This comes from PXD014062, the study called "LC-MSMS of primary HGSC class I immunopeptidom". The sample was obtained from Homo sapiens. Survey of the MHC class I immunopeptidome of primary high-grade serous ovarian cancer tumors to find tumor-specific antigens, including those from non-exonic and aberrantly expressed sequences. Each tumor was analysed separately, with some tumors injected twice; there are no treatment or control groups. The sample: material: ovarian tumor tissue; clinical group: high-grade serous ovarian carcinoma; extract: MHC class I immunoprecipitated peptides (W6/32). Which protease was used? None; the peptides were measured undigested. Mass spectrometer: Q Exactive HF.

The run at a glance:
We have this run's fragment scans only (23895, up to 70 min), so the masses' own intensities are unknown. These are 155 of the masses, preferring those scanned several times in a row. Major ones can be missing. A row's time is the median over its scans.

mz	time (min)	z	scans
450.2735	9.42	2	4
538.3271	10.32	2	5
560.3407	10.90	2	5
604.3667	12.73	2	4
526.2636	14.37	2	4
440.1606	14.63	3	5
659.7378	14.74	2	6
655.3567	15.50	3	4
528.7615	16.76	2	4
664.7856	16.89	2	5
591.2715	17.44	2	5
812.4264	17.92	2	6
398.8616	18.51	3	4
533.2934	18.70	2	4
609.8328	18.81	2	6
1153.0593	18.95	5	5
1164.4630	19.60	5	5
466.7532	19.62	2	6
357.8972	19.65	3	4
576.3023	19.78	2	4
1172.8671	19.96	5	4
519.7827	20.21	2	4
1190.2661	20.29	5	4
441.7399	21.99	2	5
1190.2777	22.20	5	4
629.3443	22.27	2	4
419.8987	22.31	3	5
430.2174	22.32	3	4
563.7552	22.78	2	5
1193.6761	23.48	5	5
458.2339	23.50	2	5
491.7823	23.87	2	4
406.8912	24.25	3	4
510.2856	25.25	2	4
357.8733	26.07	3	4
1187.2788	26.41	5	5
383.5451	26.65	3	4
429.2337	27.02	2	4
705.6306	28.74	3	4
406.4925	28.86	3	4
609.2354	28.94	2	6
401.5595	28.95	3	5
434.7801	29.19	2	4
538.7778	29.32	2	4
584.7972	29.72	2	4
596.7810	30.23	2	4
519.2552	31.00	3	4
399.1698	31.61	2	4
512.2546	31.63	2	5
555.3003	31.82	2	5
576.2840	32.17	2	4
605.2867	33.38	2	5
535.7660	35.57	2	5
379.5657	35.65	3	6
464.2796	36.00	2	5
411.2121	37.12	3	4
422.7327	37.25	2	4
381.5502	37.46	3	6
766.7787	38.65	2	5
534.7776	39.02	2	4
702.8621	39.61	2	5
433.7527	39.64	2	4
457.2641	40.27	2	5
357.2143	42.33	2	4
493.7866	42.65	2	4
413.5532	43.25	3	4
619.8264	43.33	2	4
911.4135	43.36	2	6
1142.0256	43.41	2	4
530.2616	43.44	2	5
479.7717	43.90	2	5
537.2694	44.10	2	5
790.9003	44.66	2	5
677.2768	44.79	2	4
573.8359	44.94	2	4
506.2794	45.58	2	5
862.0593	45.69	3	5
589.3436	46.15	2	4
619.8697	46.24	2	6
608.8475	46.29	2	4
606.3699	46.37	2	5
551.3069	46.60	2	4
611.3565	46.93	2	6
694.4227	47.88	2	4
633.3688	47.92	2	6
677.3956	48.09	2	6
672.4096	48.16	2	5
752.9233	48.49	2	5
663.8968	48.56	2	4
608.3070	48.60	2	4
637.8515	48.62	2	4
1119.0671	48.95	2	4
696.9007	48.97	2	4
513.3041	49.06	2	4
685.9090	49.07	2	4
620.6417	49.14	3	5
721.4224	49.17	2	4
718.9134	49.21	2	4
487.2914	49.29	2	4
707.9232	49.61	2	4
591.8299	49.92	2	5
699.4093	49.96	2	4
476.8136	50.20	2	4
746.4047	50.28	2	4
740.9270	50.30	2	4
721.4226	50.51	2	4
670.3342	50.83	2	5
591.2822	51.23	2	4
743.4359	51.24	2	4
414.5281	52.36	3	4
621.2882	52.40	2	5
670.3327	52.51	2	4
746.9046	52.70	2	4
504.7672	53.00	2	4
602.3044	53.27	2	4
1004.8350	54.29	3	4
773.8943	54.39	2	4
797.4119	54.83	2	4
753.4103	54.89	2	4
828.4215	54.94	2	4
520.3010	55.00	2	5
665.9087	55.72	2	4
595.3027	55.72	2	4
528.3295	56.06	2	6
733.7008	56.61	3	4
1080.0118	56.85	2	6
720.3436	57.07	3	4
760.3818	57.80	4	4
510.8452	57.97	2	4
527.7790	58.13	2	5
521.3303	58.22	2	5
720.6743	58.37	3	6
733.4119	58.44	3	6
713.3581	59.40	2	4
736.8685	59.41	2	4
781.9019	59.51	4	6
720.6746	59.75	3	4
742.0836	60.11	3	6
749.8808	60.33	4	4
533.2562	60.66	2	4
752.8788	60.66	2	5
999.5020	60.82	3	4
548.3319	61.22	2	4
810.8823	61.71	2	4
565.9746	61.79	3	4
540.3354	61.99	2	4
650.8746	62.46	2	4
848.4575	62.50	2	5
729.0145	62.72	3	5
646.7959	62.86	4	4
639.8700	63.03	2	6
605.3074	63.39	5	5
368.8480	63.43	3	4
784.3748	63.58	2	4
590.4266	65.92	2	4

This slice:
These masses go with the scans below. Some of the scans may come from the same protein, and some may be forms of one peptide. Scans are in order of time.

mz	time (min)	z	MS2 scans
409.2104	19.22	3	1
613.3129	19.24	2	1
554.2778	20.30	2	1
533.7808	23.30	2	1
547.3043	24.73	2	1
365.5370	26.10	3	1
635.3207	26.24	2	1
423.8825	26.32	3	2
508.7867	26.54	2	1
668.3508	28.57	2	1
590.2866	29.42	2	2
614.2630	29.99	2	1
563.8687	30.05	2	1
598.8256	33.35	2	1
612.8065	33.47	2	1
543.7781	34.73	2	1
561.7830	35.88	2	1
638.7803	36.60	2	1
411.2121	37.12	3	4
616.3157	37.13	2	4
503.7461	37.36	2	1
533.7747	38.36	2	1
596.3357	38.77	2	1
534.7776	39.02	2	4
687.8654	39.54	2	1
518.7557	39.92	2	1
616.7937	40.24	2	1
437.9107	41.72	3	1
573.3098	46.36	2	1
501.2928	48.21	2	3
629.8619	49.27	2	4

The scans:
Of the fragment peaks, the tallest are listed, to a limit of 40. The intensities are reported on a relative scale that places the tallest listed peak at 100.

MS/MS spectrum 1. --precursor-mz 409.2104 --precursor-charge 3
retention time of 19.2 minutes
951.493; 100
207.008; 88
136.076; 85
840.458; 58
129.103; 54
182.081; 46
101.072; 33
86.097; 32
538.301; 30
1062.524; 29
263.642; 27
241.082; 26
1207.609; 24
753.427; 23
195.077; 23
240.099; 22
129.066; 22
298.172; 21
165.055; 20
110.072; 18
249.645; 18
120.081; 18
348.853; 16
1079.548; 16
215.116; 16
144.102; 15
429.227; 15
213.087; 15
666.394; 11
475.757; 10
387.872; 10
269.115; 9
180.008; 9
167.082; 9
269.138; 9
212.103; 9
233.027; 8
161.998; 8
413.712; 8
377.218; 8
Match: QEQSSKRLSY
ID confidence: very high, 99%
Annotated peaks:
951.493	y8-NH3
136.076	immonium Y
840.458	y7
182.081	y1
101.072	a1
86.097	immonium L/I
538.301	y4
241.082	b2-NH3
753.427	y6
240.099	b2-H2O
1079.548	y9-H2O
666.394	y5
475.757	y8-H2O^2
269.115	y2
413.712	b7-H2O^2
377.218	y6^2

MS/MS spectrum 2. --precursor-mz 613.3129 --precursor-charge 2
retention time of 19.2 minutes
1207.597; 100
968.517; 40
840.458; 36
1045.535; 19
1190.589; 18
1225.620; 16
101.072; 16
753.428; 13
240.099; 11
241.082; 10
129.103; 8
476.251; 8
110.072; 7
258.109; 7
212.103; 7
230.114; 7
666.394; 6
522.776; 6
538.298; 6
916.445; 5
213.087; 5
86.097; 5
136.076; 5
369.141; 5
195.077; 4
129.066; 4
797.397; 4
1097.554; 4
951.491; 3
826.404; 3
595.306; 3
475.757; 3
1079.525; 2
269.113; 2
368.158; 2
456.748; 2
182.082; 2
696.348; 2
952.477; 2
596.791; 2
Same neutral mass as scan 1, in a different charge state and at about the same time. Shared peaks include that scan's y1, y2, y4, y5, y6 and y7.
Match: QEQSSKRLSY
ID confidence: very high, 99%
Annotated peaks:
968.517	y8
840.458	y7
1225.620	prec
101.072	a1
753.428	y6
240.099	b2-H2O
241.082	b2-NH3
476.251	y8-NH3^2
258.109	b2
230.114	a2
666.394	y5
522.776	b9^2
538.298	y4
86.097	immonium L/I
136.076	immonium Y
369.141	b3-NH3
1097.554	y9
951.491	y8-NH3
475.757	y8-H2O^2
269.113	y2
368.158	b3-H2O
182.082	y1

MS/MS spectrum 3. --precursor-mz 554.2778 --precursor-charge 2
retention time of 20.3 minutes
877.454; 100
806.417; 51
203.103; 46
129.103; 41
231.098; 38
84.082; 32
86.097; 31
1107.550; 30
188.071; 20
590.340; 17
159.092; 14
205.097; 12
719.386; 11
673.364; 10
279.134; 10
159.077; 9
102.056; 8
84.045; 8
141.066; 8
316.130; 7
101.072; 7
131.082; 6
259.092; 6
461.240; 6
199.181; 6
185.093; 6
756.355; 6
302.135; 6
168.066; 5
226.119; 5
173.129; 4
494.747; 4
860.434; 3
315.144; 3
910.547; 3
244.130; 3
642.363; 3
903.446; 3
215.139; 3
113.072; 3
Match: TEASETRKW
ID confidence: very high, 99%
Annotated peaks:
877.454	y7
806.417	y6
203.103	a2
231.098	b2
84.082	immonium K-NH3
1107.550	prec
590.340	y4
159.092	immonium W
205.097	y1
719.386	y5
159.077	internal-AS
102.056	immonium E
84.045	immonium E-H2O
141.066	internal-AS-H2O
131.082	internal-AS-CO
302.135	b3
494.747	y8-H2O^2
860.434	y7-NH3
903.446	b8

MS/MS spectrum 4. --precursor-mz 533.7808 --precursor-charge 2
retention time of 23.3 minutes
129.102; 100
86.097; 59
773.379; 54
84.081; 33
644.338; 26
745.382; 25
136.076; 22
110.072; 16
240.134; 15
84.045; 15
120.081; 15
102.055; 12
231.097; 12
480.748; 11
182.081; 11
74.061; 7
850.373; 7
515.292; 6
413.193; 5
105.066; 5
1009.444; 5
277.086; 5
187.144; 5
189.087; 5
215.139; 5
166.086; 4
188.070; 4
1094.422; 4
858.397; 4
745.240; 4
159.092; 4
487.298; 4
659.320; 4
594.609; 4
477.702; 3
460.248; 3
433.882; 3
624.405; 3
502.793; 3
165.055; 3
Match: TSRAVEEKF
ID confidence: very high, 99%
Annotated peaks:
773.379	b7
84.081	immonium K-NH3
644.338	b6
745.382	a7
84.045	immonium E-H2O
120.081	immonium F
102.055	immonium E
74.061	a1
515.292	b5
189.087	b2
166.086	y1
487.298	a5

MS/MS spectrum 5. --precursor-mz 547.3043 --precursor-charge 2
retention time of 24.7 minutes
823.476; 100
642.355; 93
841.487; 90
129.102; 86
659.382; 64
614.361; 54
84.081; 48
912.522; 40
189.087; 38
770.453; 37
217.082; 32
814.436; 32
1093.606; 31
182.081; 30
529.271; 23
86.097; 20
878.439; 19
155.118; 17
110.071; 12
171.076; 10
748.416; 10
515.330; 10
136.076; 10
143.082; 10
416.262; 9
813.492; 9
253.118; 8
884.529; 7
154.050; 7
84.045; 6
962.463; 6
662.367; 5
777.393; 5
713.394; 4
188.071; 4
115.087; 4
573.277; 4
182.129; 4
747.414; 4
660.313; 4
Match: REVSGIKAAY
ID confidence: very high, 99%
Annotated peaks:
823.476	b8-H2O
642.355	b6
841.487	b8
614.361	a6
84.081	immonium K-NH3
912.522	b9
770.453	b7
182.081	y1
529.271	b5
86.097	immonium L/I
136.076	immonium Y
143.082	internal-AA
813.492	a8
253.118	y2
884.529	a9
84.045	immonium E-H2O
115.087	internal-AA-CO

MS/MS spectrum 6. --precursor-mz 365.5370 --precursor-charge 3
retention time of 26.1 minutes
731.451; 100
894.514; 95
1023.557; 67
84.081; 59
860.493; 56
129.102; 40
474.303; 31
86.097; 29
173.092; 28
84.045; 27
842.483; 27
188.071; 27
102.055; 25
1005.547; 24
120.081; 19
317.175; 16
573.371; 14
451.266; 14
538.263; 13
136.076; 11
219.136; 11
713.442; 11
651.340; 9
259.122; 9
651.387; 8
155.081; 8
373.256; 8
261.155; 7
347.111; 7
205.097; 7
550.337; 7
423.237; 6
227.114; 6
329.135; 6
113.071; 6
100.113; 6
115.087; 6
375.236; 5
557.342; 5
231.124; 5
Match: AESRTVIRY
ID confidence: very high, 99%
Annotated peaks:
894.514	y7
1023.557	y8
86.097	immonium L/I
173.092	a2
84.045	immonium E-H2O
102.055	immonium E
1005.547	y8-H2O
451.266	y3
136.076	immonium Y
651.387	y5
550.337	y4

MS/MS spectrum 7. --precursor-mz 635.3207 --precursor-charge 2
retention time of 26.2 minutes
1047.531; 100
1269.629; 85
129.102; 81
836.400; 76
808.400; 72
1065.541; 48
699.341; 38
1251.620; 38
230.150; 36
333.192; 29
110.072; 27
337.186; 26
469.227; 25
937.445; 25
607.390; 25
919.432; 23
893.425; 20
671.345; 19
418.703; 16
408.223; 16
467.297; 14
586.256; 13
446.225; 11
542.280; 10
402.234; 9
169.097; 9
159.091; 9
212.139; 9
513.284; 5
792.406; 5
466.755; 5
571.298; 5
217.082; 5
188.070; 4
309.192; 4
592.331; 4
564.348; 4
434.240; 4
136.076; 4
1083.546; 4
Match: DEARNLHTKW
ID confidence: very high, 99%
Annotated peaks:
1047.531	b9-H2O
1269.629	prec
836.400	b7
808.400	a7
1065.541	b9
699.341	b6
230.150	internal-TK
333.192	y2
110.072	immonium H
469.227	b8^2
937.445	b8
919.432	b8-H2O
671.345	a6
418.703	b7^2
586.256	b5
159.091	immonium W
212.139	internal-TK-H2O
513.284	y8^2
571.298	y4
217.082	a2
434.240	y3

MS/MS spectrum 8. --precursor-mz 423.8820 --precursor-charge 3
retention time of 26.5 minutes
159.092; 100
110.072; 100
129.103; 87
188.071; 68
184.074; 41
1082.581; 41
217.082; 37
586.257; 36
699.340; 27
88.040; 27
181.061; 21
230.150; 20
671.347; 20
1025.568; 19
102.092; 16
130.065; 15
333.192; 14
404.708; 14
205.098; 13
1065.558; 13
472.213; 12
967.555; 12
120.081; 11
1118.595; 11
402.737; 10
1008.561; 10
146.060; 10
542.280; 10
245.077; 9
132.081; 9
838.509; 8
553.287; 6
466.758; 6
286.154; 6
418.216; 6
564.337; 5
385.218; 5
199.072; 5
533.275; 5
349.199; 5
The same neutral mass as scan 7, in a different charge state and at about the same time. Shared peaks include scan 7's b5, b6, b9 and y2.
Match: DEARNLHTKW
ID confidence: very high, 99%
Annotated peaks:
159.092	immonium W
110.072	immonium H
217.082	a2
586.257	b5
699.340	b6
88.040	a1
230.150	internal-TK
671.347	a6
1025.568	y8
333.192	y2
205.098	y1
1065.558	b9
472.213	b4
245.077	b2
553.287	y4-H2O
286.154	y4^2
533.275	b9^2

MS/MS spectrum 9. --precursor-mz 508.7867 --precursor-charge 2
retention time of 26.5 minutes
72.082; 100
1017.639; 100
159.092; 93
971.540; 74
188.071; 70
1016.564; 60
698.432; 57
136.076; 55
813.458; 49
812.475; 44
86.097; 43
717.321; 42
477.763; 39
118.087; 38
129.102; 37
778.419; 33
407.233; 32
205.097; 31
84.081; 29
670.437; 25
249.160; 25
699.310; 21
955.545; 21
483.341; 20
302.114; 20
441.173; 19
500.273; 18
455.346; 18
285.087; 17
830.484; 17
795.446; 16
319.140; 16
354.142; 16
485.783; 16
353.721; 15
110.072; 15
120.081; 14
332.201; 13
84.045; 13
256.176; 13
Match: RVKVSQNW
ID confidence: high, 85%
Annotated peaks:
72.082	immonium V
159.092	immonium W
1016.564	prec
698.432	b6
812.475	b7
205.097	y1
84.081	immonium K-NH3
670.437	a6
483.341	b4
302.114	y2-NH3
500.273	prec-NH3^2
455.346	a4
795.446	b7-NH3
319.140	y2
84.045	immonium Q-NH3
256.176	b2

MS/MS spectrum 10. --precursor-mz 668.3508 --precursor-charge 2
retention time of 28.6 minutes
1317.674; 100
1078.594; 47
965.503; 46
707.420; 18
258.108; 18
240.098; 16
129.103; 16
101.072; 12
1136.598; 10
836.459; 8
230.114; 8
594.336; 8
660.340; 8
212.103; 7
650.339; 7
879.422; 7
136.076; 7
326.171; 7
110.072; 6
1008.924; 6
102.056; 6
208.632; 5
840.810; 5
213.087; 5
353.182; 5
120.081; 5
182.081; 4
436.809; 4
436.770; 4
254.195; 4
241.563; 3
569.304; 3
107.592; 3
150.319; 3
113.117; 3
Match: QEIEEIRQKY
ID confidence: very high, 99%
Annotated peaks:
1078.594	y8
965.503	y7
707.420	y5
258.108	b2
240.098	b2-H2O
101.072	a1
1136.598	b9-H2O
836.459	y6
230.114	a2
594.336	y4
136.076	immonium Y
102.056	immonium E
353.182	b3-H2O
182.081	y1
569.304	b9-NH3^2

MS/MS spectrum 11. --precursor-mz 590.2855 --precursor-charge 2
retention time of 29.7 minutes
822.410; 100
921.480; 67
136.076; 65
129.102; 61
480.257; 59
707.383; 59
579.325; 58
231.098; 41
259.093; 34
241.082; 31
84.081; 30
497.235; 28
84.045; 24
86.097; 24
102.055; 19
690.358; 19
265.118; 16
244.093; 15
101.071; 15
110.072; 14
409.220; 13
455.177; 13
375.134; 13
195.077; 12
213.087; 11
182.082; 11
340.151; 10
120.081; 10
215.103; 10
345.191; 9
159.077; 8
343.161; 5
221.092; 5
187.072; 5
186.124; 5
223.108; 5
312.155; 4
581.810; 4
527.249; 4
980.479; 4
Match: EEVDQVARAY
ID confidence: very high, 99%
Annotated peaks:
822.410	y7
921.480	y8
136.076	immonium Y
480.257	y4
707.383	y6
579.325	y5
231.098	a2
259.093	b2
241.082	b2-H2O
84.045	immonium E-H2O
102.055	a1
690.358	y6-NH3
244.093	internal-DQ
101.071	immonium Q
409.220	y3
455.177	b4-H2O
182.082	y1
340.151	b3-H2O
215.103	internal-VD
343.161	internal-VDQ
980.479	b9-H2O

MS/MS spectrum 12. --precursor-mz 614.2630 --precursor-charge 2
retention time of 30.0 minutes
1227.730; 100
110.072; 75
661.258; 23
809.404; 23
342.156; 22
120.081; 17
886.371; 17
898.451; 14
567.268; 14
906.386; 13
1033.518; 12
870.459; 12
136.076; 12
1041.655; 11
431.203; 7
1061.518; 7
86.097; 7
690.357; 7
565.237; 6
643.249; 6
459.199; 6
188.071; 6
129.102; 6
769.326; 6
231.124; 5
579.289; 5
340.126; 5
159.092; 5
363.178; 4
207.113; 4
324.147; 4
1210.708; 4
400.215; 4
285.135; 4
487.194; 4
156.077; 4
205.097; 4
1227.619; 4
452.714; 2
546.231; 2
Match: SSFHSDPQHW
ID confidence: very high, 99%
Annotated peaks:
110.072	immonium H
661.258	b6
342.156	y2
120.081	immonium F
886.371	b8
567.268	y4
906.386	y7
431.203	a4
643.249	b6-H2O
459.199	b4
769.326	y6
340.126	internal-HSD
159.092	immonium W
363.178	internal-PQH
324.147	y2-H2O
285.135	internal-FH
487.194	internal-FHSD
205.097	y1
546.231	b5

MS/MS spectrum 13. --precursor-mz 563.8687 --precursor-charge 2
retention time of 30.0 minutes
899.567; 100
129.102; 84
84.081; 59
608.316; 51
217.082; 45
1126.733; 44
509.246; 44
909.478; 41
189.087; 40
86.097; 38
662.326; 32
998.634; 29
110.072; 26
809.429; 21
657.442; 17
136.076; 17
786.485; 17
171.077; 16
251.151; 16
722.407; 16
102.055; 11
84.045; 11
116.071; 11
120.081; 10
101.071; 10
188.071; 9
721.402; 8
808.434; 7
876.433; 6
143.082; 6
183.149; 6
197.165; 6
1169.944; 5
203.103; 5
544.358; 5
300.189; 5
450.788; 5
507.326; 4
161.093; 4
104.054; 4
Match: KVLELQRKL
ID confidence: very high, 99%
Annotated peaks:
899.567	y7
84.081	immonium K-NH3
1126.733	prec
86.097	immonium L/I
998.634	y8
657.442	y5
786.485	y6
102.055	immonium E
84.045	immonium E-H2O
101.071	immonium Q
544.358	y4
Probable co-eluting peptide: SETSLVGRNY [z=2] - b2 217.082, y4 509.246, y5 608.316, y6 721.402, y7 808.434, y8 909.478

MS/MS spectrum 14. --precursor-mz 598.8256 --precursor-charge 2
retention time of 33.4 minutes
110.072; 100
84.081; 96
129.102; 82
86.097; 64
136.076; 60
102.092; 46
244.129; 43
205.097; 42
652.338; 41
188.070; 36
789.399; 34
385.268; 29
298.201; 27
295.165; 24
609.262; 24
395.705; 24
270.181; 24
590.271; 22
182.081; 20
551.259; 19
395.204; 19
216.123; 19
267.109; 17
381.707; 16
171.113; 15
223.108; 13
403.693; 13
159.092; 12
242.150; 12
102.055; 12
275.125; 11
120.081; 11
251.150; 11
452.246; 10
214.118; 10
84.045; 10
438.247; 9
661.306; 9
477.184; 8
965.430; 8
Match: KALSDHHIYL
ID confidence: very low, 25%
Annotated peaks:
110.072	immonium H
84.081	immonium K-NH3
86.097	immonium L/I
136.076	immonium Y
652.338	b6
789.399	b7
295.165	y2
395.204	b7^2
477.184	internal-SDHH

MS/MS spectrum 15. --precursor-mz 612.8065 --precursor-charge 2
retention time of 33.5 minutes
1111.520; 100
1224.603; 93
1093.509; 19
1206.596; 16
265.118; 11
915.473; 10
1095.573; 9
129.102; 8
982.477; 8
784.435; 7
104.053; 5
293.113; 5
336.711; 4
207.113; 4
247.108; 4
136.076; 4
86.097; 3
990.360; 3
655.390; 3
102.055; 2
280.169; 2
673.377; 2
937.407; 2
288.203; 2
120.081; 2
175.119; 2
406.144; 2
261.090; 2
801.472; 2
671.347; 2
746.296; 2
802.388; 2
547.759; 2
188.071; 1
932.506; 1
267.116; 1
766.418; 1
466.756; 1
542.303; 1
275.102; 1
Match: EYMEVRERI
ID confidence: very high, 99%
Annotated peaks:
1224.603	prec
1093.509	b8
265.118	a2
915.473	y7-NH3
784.435	y6-NH3
104.053	immonium M
293.113	b2
336.711	y5^2
136.076	immonium Y
86.097	immonium L/I
655.390	y5-NH3
102.055	a1
937.407	b7
288.203	y2
406.144	b3-H2O
932.506	y7
466.756	y7^2
275.102	b2-H2O

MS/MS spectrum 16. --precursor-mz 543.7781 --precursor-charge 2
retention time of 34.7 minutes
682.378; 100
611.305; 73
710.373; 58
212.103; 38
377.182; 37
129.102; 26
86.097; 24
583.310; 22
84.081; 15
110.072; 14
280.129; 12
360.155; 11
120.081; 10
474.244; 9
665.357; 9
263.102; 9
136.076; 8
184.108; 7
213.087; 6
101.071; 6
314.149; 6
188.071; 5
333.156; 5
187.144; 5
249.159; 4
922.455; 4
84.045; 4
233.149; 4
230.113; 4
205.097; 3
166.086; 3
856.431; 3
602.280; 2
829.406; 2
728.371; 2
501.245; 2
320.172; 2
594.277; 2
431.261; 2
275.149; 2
Match: RYPGHVPNF
ID confidence: very high, 99%
Annotated peaks:
682.378	a6
611.305	b5
710.373	b6
212.103	internal-PN
377.182	y3
583.310	a5
110.072	immonium H
280.129	y2
360.155	y3-NH3
120.081	immonium F
474.244	b4
263.102	y2-NH3
136.076	immonium Y
184.108	internal-PN-CO
166.086	y1
320.172	b2
594.277	b5-NH3

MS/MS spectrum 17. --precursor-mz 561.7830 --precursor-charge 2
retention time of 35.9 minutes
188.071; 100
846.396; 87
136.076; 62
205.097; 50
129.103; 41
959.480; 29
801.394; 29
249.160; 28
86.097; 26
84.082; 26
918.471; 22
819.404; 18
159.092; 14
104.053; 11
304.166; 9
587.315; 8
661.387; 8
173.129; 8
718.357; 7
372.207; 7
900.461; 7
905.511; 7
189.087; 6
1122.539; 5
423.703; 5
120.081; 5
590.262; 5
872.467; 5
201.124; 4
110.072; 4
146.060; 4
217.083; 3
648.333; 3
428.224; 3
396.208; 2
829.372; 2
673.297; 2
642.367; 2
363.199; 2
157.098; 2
Match: KTKNDMTVW
ID confidence: very high, 99%
Annotated peaks:
205.097	y1
801.394	b7-H2O
84.082	immonium K-NH3
918.471	b8
819.404	b7
159.092	immonium W
104.053	immonium M
304.166	y2
587.315	b5
718.357	b6
900.461	b8-H2O

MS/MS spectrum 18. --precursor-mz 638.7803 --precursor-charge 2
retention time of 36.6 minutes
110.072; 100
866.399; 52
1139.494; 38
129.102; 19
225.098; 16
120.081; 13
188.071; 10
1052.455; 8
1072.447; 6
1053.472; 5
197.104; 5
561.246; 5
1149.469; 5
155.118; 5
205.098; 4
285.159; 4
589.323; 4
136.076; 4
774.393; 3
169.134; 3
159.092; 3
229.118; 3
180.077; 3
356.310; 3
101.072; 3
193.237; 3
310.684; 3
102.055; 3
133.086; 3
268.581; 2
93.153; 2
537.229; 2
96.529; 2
Match: HSADMRPYNW
ID confidence: high, 90%
Annotated peaks:
110.072	immonium H
866.399	y6
1139.494	y9
225.098	b2
1052.455	y8
197.104	a2
561.246	y9-H2O^2
205.098	y1
136.076	immonium Y
159.092	immonium W

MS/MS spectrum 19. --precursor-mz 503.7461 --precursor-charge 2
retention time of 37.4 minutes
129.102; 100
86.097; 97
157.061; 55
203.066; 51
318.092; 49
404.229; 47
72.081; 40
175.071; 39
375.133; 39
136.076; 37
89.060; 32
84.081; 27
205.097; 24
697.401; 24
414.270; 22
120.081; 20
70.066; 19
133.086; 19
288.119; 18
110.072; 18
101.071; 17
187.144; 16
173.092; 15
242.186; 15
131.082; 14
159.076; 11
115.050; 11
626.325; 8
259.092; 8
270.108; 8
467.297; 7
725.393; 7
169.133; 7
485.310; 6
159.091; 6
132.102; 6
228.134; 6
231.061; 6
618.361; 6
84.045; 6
Match: SDDATIKAW
ID confidence: very high, 99%
Annotated peaks:
86.097	immonium L/I
203.066	b2
318.092	b3
404.229	y3
175.071	a2
84.081	immonium K-NH3
205.097	y1
414.270	internal-ATIK
288.119	internal-DAT
270.108	internal-DAT-H2O
159.091	immonium W
618.361	y5

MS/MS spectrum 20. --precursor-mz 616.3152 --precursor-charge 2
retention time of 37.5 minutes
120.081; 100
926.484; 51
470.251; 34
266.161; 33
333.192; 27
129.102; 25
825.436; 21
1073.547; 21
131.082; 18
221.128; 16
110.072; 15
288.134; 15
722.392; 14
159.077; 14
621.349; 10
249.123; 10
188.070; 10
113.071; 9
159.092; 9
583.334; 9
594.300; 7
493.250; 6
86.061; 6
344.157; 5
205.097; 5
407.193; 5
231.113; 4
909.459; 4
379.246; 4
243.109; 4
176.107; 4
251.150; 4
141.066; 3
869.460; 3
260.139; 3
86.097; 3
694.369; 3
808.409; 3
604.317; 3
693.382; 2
Match: GTFTNQIHKW
ID confidence: very high, 99%
Annotated peaks:
120.081	immonium F
926.484	y7
470.251	y3
266.161	internal-HK
333.192	y2
825.436	y6
1073.547	y8
131.082	a2
221.128	internal-TF-CO
110.072	immonium H
288.134	b3-H2O
159.077	b2
249.123	internal-TF
159.092	immonium W
583.334	y4
493.250	internal-NQIH
344.157	internal-TNQ
205.097	y1
407.193	b4
231.113	internal-TF-H2O
909.459	y7-NH3
379.246	internal-IHK
243.109	internal-NQ
251.150	internal-IH
141.066	b2-H2O
86.097	immonium L/I
694.369	y5-NH3
808.409	y6-NH3

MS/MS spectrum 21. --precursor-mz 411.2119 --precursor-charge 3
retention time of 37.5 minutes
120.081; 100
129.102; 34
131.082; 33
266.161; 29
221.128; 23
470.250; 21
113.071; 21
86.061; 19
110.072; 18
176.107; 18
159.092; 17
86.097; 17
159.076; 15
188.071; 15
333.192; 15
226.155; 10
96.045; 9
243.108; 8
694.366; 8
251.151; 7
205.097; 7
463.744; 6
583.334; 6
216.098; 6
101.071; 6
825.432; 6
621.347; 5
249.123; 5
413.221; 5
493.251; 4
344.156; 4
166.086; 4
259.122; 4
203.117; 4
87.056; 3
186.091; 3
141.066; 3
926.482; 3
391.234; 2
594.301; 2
Same neutral mass as scan 20, at another charge and at about the same time. The peaks in common include that scan's b2, y1, y2, y3, y4, y6 and y7.
Match: GTFTNQIHKW
ID confidence: very high, 99%
Annotated peaks:
120.081	immonium F
131.082	a2
266.161	internal-HK
221.128	internal-TF-CO
470.250	y3
110.072	immonium H
159.092	immonium W
86.097	immonium L/I
159.076	b2
333.192	y2
243.108	internal-NQ
694.366	y5-NH3
251.151	internal-IH
205.097	y1
463.744	y7^2
583.334	y4
216.098	internal-TN
101.071	immonium Q
825.432	y6
249.123	internal-TF
413.221	y6^2
493.251	internal-NQIH
344.156	internal-TNQ
87.056	immonium N
141.066	b2-H2O
926.482	y7

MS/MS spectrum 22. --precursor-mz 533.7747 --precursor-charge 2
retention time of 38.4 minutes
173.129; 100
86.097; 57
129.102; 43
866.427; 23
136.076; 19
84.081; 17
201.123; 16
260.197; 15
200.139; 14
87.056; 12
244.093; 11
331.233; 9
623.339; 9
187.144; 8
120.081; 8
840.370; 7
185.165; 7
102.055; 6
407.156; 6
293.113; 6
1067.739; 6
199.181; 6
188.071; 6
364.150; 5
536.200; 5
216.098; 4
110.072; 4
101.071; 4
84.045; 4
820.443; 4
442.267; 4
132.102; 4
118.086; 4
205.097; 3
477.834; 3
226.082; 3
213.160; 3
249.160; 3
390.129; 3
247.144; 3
Match: SLNEYEAKL
ID confidence: very high, 99%
Annotated peaks:
173.129	a2
86.097	immonium L/I
866.427	y7
136.076	immonium Y
84.081	immonium K-NH3
201.123	b2
260.197	y2
200.139	internal-AK
87.056	immonium N
244.093	internal-NE
331.233	y3
623.339	y5
102.055	immonium E
407.156	internal-NEY
293.113	internal-EY
364.150	internal-YEA
536.200	internal-NEYE
216.098	internal-NE-CO
84.045	immonium E-H2O
442.267	y4-H2O
132.102	y1
226.082	internal-NE-H2O

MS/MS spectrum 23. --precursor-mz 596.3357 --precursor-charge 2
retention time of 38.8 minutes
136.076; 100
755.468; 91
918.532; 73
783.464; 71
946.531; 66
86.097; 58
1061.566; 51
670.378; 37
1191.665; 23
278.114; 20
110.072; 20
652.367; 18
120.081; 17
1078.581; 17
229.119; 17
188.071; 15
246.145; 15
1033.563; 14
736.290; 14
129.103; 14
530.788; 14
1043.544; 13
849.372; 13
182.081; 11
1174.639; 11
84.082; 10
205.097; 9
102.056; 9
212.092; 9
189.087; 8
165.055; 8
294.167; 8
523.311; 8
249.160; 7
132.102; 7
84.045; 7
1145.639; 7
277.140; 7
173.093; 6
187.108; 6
Match: HRTKFIYNL
ID confidence: very high, 99%
Annotated peaks:
136.076	immonium Y
755.468	a6
918.532	a7
783.464	b6
946.531	b7
86.097	immonium L/I
670.378	b5
1191.665	prec
278.114	internal-YN
110.072	immonium H
652.367	b5-H2O
120.081	immonium F
229.119	y2-NH3
246.145	y2
530.788	b8^2
1043.544	b8-NH3
84.082	immonium K-NH3
294.167	b2
523.311	b4
132.102	y1
277.140	b2-NH3

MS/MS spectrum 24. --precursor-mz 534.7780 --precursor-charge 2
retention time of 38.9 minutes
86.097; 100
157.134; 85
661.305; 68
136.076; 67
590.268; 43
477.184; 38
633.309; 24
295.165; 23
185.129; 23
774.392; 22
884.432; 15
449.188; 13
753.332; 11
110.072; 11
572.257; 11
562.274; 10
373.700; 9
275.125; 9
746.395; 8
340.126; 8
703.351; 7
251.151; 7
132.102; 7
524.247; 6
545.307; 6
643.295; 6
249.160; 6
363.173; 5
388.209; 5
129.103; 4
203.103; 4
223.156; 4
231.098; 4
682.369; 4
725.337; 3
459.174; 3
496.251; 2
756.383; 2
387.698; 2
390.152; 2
Match: ALSDHHIYL
ID confidence: very high, 99%
Annotated peaks:
86.097	immonium L/I
157.134	a2
661.305	b6
136.076	immonium Y
477.184	internal-SDHH
633.309	a6
295.165	y2
185.129	b2
774.392	b7
884.432	y7
110.072	immonium H
275.125	internal-HH
746.395	a7
340.126	internal-SDH
251.151	internal-HI
132.102	y1
524.247	b5
545.307	y4
643.295	b6-H2O
388.209	internal-HHI
223.156	internal-HI-CO
682.369	y5
496.251	a5
756.383	b7-H2O
387.698	b7^2
390.152	internal-DHH

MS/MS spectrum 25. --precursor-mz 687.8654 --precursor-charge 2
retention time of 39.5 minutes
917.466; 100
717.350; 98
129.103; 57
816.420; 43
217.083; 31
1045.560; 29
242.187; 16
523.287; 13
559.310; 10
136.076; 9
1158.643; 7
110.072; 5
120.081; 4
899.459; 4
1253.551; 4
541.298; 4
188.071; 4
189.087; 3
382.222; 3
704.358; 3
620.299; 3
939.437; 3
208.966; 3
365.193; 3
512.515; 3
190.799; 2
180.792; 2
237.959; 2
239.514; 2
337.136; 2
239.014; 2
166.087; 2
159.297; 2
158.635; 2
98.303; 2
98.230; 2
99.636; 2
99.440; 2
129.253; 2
Match: SELKTVPQRMW
ID confidence: very high, 99%
Annotated peaks:
917.466	y7
717.350	y5
816.420	y6
217.083	b2
1045.560	y8
242.187	internal-LK
523.287	y8^2
559.310	b5
1158.643	y9
899.459	y7-H2O
541.298	b5-H2O
189.087	a2
382.222	internal-PQR
620.299	y4

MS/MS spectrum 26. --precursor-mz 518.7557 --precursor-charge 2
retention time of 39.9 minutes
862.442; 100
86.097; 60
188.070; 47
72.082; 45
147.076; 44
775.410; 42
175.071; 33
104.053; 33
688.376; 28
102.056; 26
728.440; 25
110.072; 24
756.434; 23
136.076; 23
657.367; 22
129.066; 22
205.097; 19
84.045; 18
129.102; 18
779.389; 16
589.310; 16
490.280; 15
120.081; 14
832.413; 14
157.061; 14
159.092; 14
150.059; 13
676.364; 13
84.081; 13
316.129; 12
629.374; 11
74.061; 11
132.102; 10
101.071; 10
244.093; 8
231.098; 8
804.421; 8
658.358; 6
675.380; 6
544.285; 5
Match: SSSSVRVEW
ID confidence: very high, 99%
Annotated peaks:
862.442	y7
72.082	immonium V
147.076	a2
775.410	y6
175.071	b2
688.376	y5
102.056	immonium E
205.097	y1
84.045	immonium E-H2O
589.310	y4
832.413	b8
157.061	b2-H2O
159.092	immonium W
316.129	y2-H2O
244.093	b3-H2O
804.421	a8

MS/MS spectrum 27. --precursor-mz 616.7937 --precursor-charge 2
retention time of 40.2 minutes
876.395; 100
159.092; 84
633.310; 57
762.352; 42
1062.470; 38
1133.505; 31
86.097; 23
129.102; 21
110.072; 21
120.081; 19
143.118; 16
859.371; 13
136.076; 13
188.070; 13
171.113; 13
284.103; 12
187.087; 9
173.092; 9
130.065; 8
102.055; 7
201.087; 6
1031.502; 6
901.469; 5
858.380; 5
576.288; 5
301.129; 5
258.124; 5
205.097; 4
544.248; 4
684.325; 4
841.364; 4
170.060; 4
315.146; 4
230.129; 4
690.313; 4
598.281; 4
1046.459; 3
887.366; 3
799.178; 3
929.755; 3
Match: VAWNEGSRQW
ID confidence: very high, 99%
Annotated peaks:
876.395	y7
159.092	immonium W
633.310	y5
762.352	y6
1062.470	y8
1133.505	y9
143.118	a2
859.371	y7-NH3
171.113	b2
187.087	y1-H2O
102.055	immonium E
858.380	y7-H2O
576.288	y4
301.129	internal-WN
258.124	internal-AW
205.097	y1
315.146	y2-H2O
230.129	internal-AW-CO

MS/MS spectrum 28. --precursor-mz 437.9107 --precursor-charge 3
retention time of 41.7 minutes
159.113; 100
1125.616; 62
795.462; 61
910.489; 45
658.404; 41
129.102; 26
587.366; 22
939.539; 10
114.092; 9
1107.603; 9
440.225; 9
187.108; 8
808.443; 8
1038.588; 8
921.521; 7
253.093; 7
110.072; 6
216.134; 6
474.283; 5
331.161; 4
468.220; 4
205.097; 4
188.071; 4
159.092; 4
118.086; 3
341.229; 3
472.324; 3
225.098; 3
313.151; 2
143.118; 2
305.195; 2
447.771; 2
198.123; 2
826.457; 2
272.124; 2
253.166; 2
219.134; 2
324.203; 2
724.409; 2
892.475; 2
Match: SVSKDHALRLW
ID confidence: very high, 99%
Annotated peaks:
159.113	a2
1125.616	y9
795.462	y6
910.489	y7
658.404	y5
587.366	y4
1107.603	y9-H2O
187.108	b2
1038.588	y8
253.093	internal-DH
110.072	immonium H
216.134	internal-SK
474.283	y3
331.161	internal-SKD
468.220	internal-SKDH
205.097	y1
159.092	immonium W
341.229	internal-ALR
225.098	internal-DH-CO
313.151	internal-SKD-H2O
198.123	internal-SK-H2O
892.475	y7-H2O

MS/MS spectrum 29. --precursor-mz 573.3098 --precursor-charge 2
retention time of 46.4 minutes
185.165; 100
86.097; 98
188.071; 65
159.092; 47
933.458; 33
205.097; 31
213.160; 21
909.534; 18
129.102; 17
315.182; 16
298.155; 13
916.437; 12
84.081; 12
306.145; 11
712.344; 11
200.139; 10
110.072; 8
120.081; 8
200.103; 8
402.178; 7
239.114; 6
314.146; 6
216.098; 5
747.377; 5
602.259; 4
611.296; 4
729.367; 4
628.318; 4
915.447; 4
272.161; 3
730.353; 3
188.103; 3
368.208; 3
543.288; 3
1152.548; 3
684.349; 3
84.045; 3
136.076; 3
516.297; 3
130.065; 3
Match: LVWKAQNTW
ID confidence: high, 90%
Annotated peaks:
185.165	a2
86.097	immonium L/I
159.092	immonium W
933.458	y7
205.097	y1
213.160	b2
315.182	internal-WK
916.437	y7-NH3
84.081	immonium K-NH3
306.145	y2
200.139	internal-KA
200.103	internal-AQ
402.178	y3-H2O
314.146	internal-AQN
216.098	internal-NT
747.377	y6
602.259	y5-NH3
729.367	y6-H2O
915.447	y7-H2O
730.353	y6-NH3
188.103	internal-NT-CO
84.045	immonium Q-NH3

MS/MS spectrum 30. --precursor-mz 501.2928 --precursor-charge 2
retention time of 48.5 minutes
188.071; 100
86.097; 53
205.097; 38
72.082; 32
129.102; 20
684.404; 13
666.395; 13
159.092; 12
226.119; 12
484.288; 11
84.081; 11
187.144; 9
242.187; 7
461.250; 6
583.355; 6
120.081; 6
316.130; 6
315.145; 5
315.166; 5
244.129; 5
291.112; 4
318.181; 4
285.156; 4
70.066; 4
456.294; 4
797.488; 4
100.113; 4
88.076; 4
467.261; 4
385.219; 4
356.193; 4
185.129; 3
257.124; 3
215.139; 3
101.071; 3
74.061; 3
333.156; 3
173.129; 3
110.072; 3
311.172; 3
Match: KAGQVVTIW
ID confidence: very high, 99%
Annotated peaks:
86.097	immonium L/I
205.097	y1
72.082	immonium V
684.404	b7
666.395	b7-H2O
159.092	immonium W
484.288	b5
84.081	immonium K-NH3
187.144	internal-TI-CO
583.355	b6
318.181	y2
285.156	internal-GQV
456.294	a5
797.488	b8
467.261	b5-NH3
385.219	b4
356.193	internal-AGQV
257.124	internal-AGQ
215.139	internal-TI
101.071	immonium Q
74.061	immonium T

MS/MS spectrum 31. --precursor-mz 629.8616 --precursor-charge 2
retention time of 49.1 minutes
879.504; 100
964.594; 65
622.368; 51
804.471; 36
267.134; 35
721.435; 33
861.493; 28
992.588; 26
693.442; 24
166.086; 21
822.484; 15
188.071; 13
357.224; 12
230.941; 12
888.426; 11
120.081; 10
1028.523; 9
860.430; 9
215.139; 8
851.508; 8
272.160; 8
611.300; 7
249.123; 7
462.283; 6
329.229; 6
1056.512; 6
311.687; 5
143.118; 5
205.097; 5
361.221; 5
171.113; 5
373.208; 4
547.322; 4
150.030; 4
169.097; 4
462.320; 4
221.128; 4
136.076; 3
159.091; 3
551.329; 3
Match: RTVPPAVTGITF
ID confidence: very high, 99%
Annotated peaks:
879.504	b9
964.594	a10
622.368	b6
804.471	b8-H2O
267.134	y2
721.435	b7
861.493	b9-H2O
992.588	b10
693.442	a7
166.086	y1
822.484	b8
357.224	b3
120.081	immonium F
215.139	internal-IT
851.508	a9
272.160	internal-AVT
249.123	y2-H2O
329.229	a3
311.687	b6^2
143.118	internal-AV-CO
361.221	b7^2
171.113	internal-AV
373.208	internal-TGIT
547.322	b11^2
169.097	internal-PA
551.329	b5

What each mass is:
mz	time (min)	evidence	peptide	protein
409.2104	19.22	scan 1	QEQSSKRLSY	SARG
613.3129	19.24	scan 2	QEQSSKRLSY	SARG
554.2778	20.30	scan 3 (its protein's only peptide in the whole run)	TEASETRKW	KNOP1 (rests on one peptide)
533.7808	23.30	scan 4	TSRAVEEKF	SPTBN2
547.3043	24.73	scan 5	REVSGIKAAY	LMNA
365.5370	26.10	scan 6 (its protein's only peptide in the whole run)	AESRTVIRY	MYOC (rests on one peptide)
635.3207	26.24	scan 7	DEARNLHTKW	SPTBN2
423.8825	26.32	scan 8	DEARNLHTKW	SPTBN2
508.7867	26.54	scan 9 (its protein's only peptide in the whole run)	RVKVSQNW	FBXW4 (rests on one peptide)
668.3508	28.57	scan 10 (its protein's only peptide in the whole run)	QEIEEIRQKY	STK4 (rests on one peptide)
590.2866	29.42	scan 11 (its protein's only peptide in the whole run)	EEVDQVARAY	SCO1 (rests on one peptide)
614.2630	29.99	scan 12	SSFHSDPQHW	SARG
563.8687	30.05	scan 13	KVLELQRKL	EEA1
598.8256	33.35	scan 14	KALSDHHIYL (only a guess)	ALDOA, if the peptide is right
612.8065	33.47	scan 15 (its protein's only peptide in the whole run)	EYMEVRERI	TMED2 (rests on one peptide)
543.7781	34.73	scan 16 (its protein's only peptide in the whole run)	RYPGHVPNF	MROH6 (rests on one peptide)
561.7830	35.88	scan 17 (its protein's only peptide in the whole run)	KTKNDMTVW	MMADHC (rests on one peptide)
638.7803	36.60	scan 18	HSADMRPYNW	FBXW5
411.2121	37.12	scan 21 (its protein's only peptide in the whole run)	GTFTNQIHKW	PEDS1 (rests on one peptide)
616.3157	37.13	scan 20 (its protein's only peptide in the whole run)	GTFTNQIHKW	PEDS1 (rests on one peptide)
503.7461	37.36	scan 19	SDDATIKAW	FBXW5
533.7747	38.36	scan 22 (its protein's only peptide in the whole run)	SLNEYEAKL	LAMA3 (rests on one peptide)
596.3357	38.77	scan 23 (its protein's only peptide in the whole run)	HRTKFIYNL	SLCO3A1 (rests on one peptide)
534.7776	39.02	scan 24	ALSDHHIYL	ALDOA
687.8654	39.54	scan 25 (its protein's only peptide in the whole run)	SELKTVPQRMW	BFAR (rests on one peptide)
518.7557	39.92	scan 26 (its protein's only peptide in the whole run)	SSSSVRVEW	CISD1 (rests on one peptide)
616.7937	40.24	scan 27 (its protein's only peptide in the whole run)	VAWNEGSRQW	VMA21 (rests on one peptide)
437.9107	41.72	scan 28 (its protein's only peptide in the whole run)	SVSKDHALRLW	EED (rests on one peptide)
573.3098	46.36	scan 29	LVWKAQNTW	LMNA
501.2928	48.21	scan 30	KAGQVVTIW	LMNA
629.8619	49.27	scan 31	RTVPPAVTGITF	ALDOA

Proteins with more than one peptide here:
- Scans 1, 2 and 12: 2 peptides of Specifically androgen-regulated gene protein (SARG, Q9BW04). These scans cover residues 312-321 and 552-561 of its 601 residues.
- Scans 4, 7 and 8: 2 peptides of Spectrin beta chain, non-erythrocytic 2 (SPTBN2, O15020). These scans cover residues 1307-1316 and 1462-1470 of its 2390 residues.
- Scans 5, 29 and 30: 3 peptides of Prelamin-A/C (LMNA, P02545). These scans cover residues 72-81, 490-498 and 512-520 of its 664 residues.
- Scans 18 and 19: 2 peptides of F-box/WD repeat-containing protein 5 (FBXW5, Q969U6). These scans cover residues 129-138 and 530-538 of its 566 residues.
- Scans 24 and 31: 2 peptides of Fructose-bisphosphate aldolase A (ALDOA, P04075). These scans cover residues 216-224 and 259-270 of its 364 residues. Scan 14 may belong here too.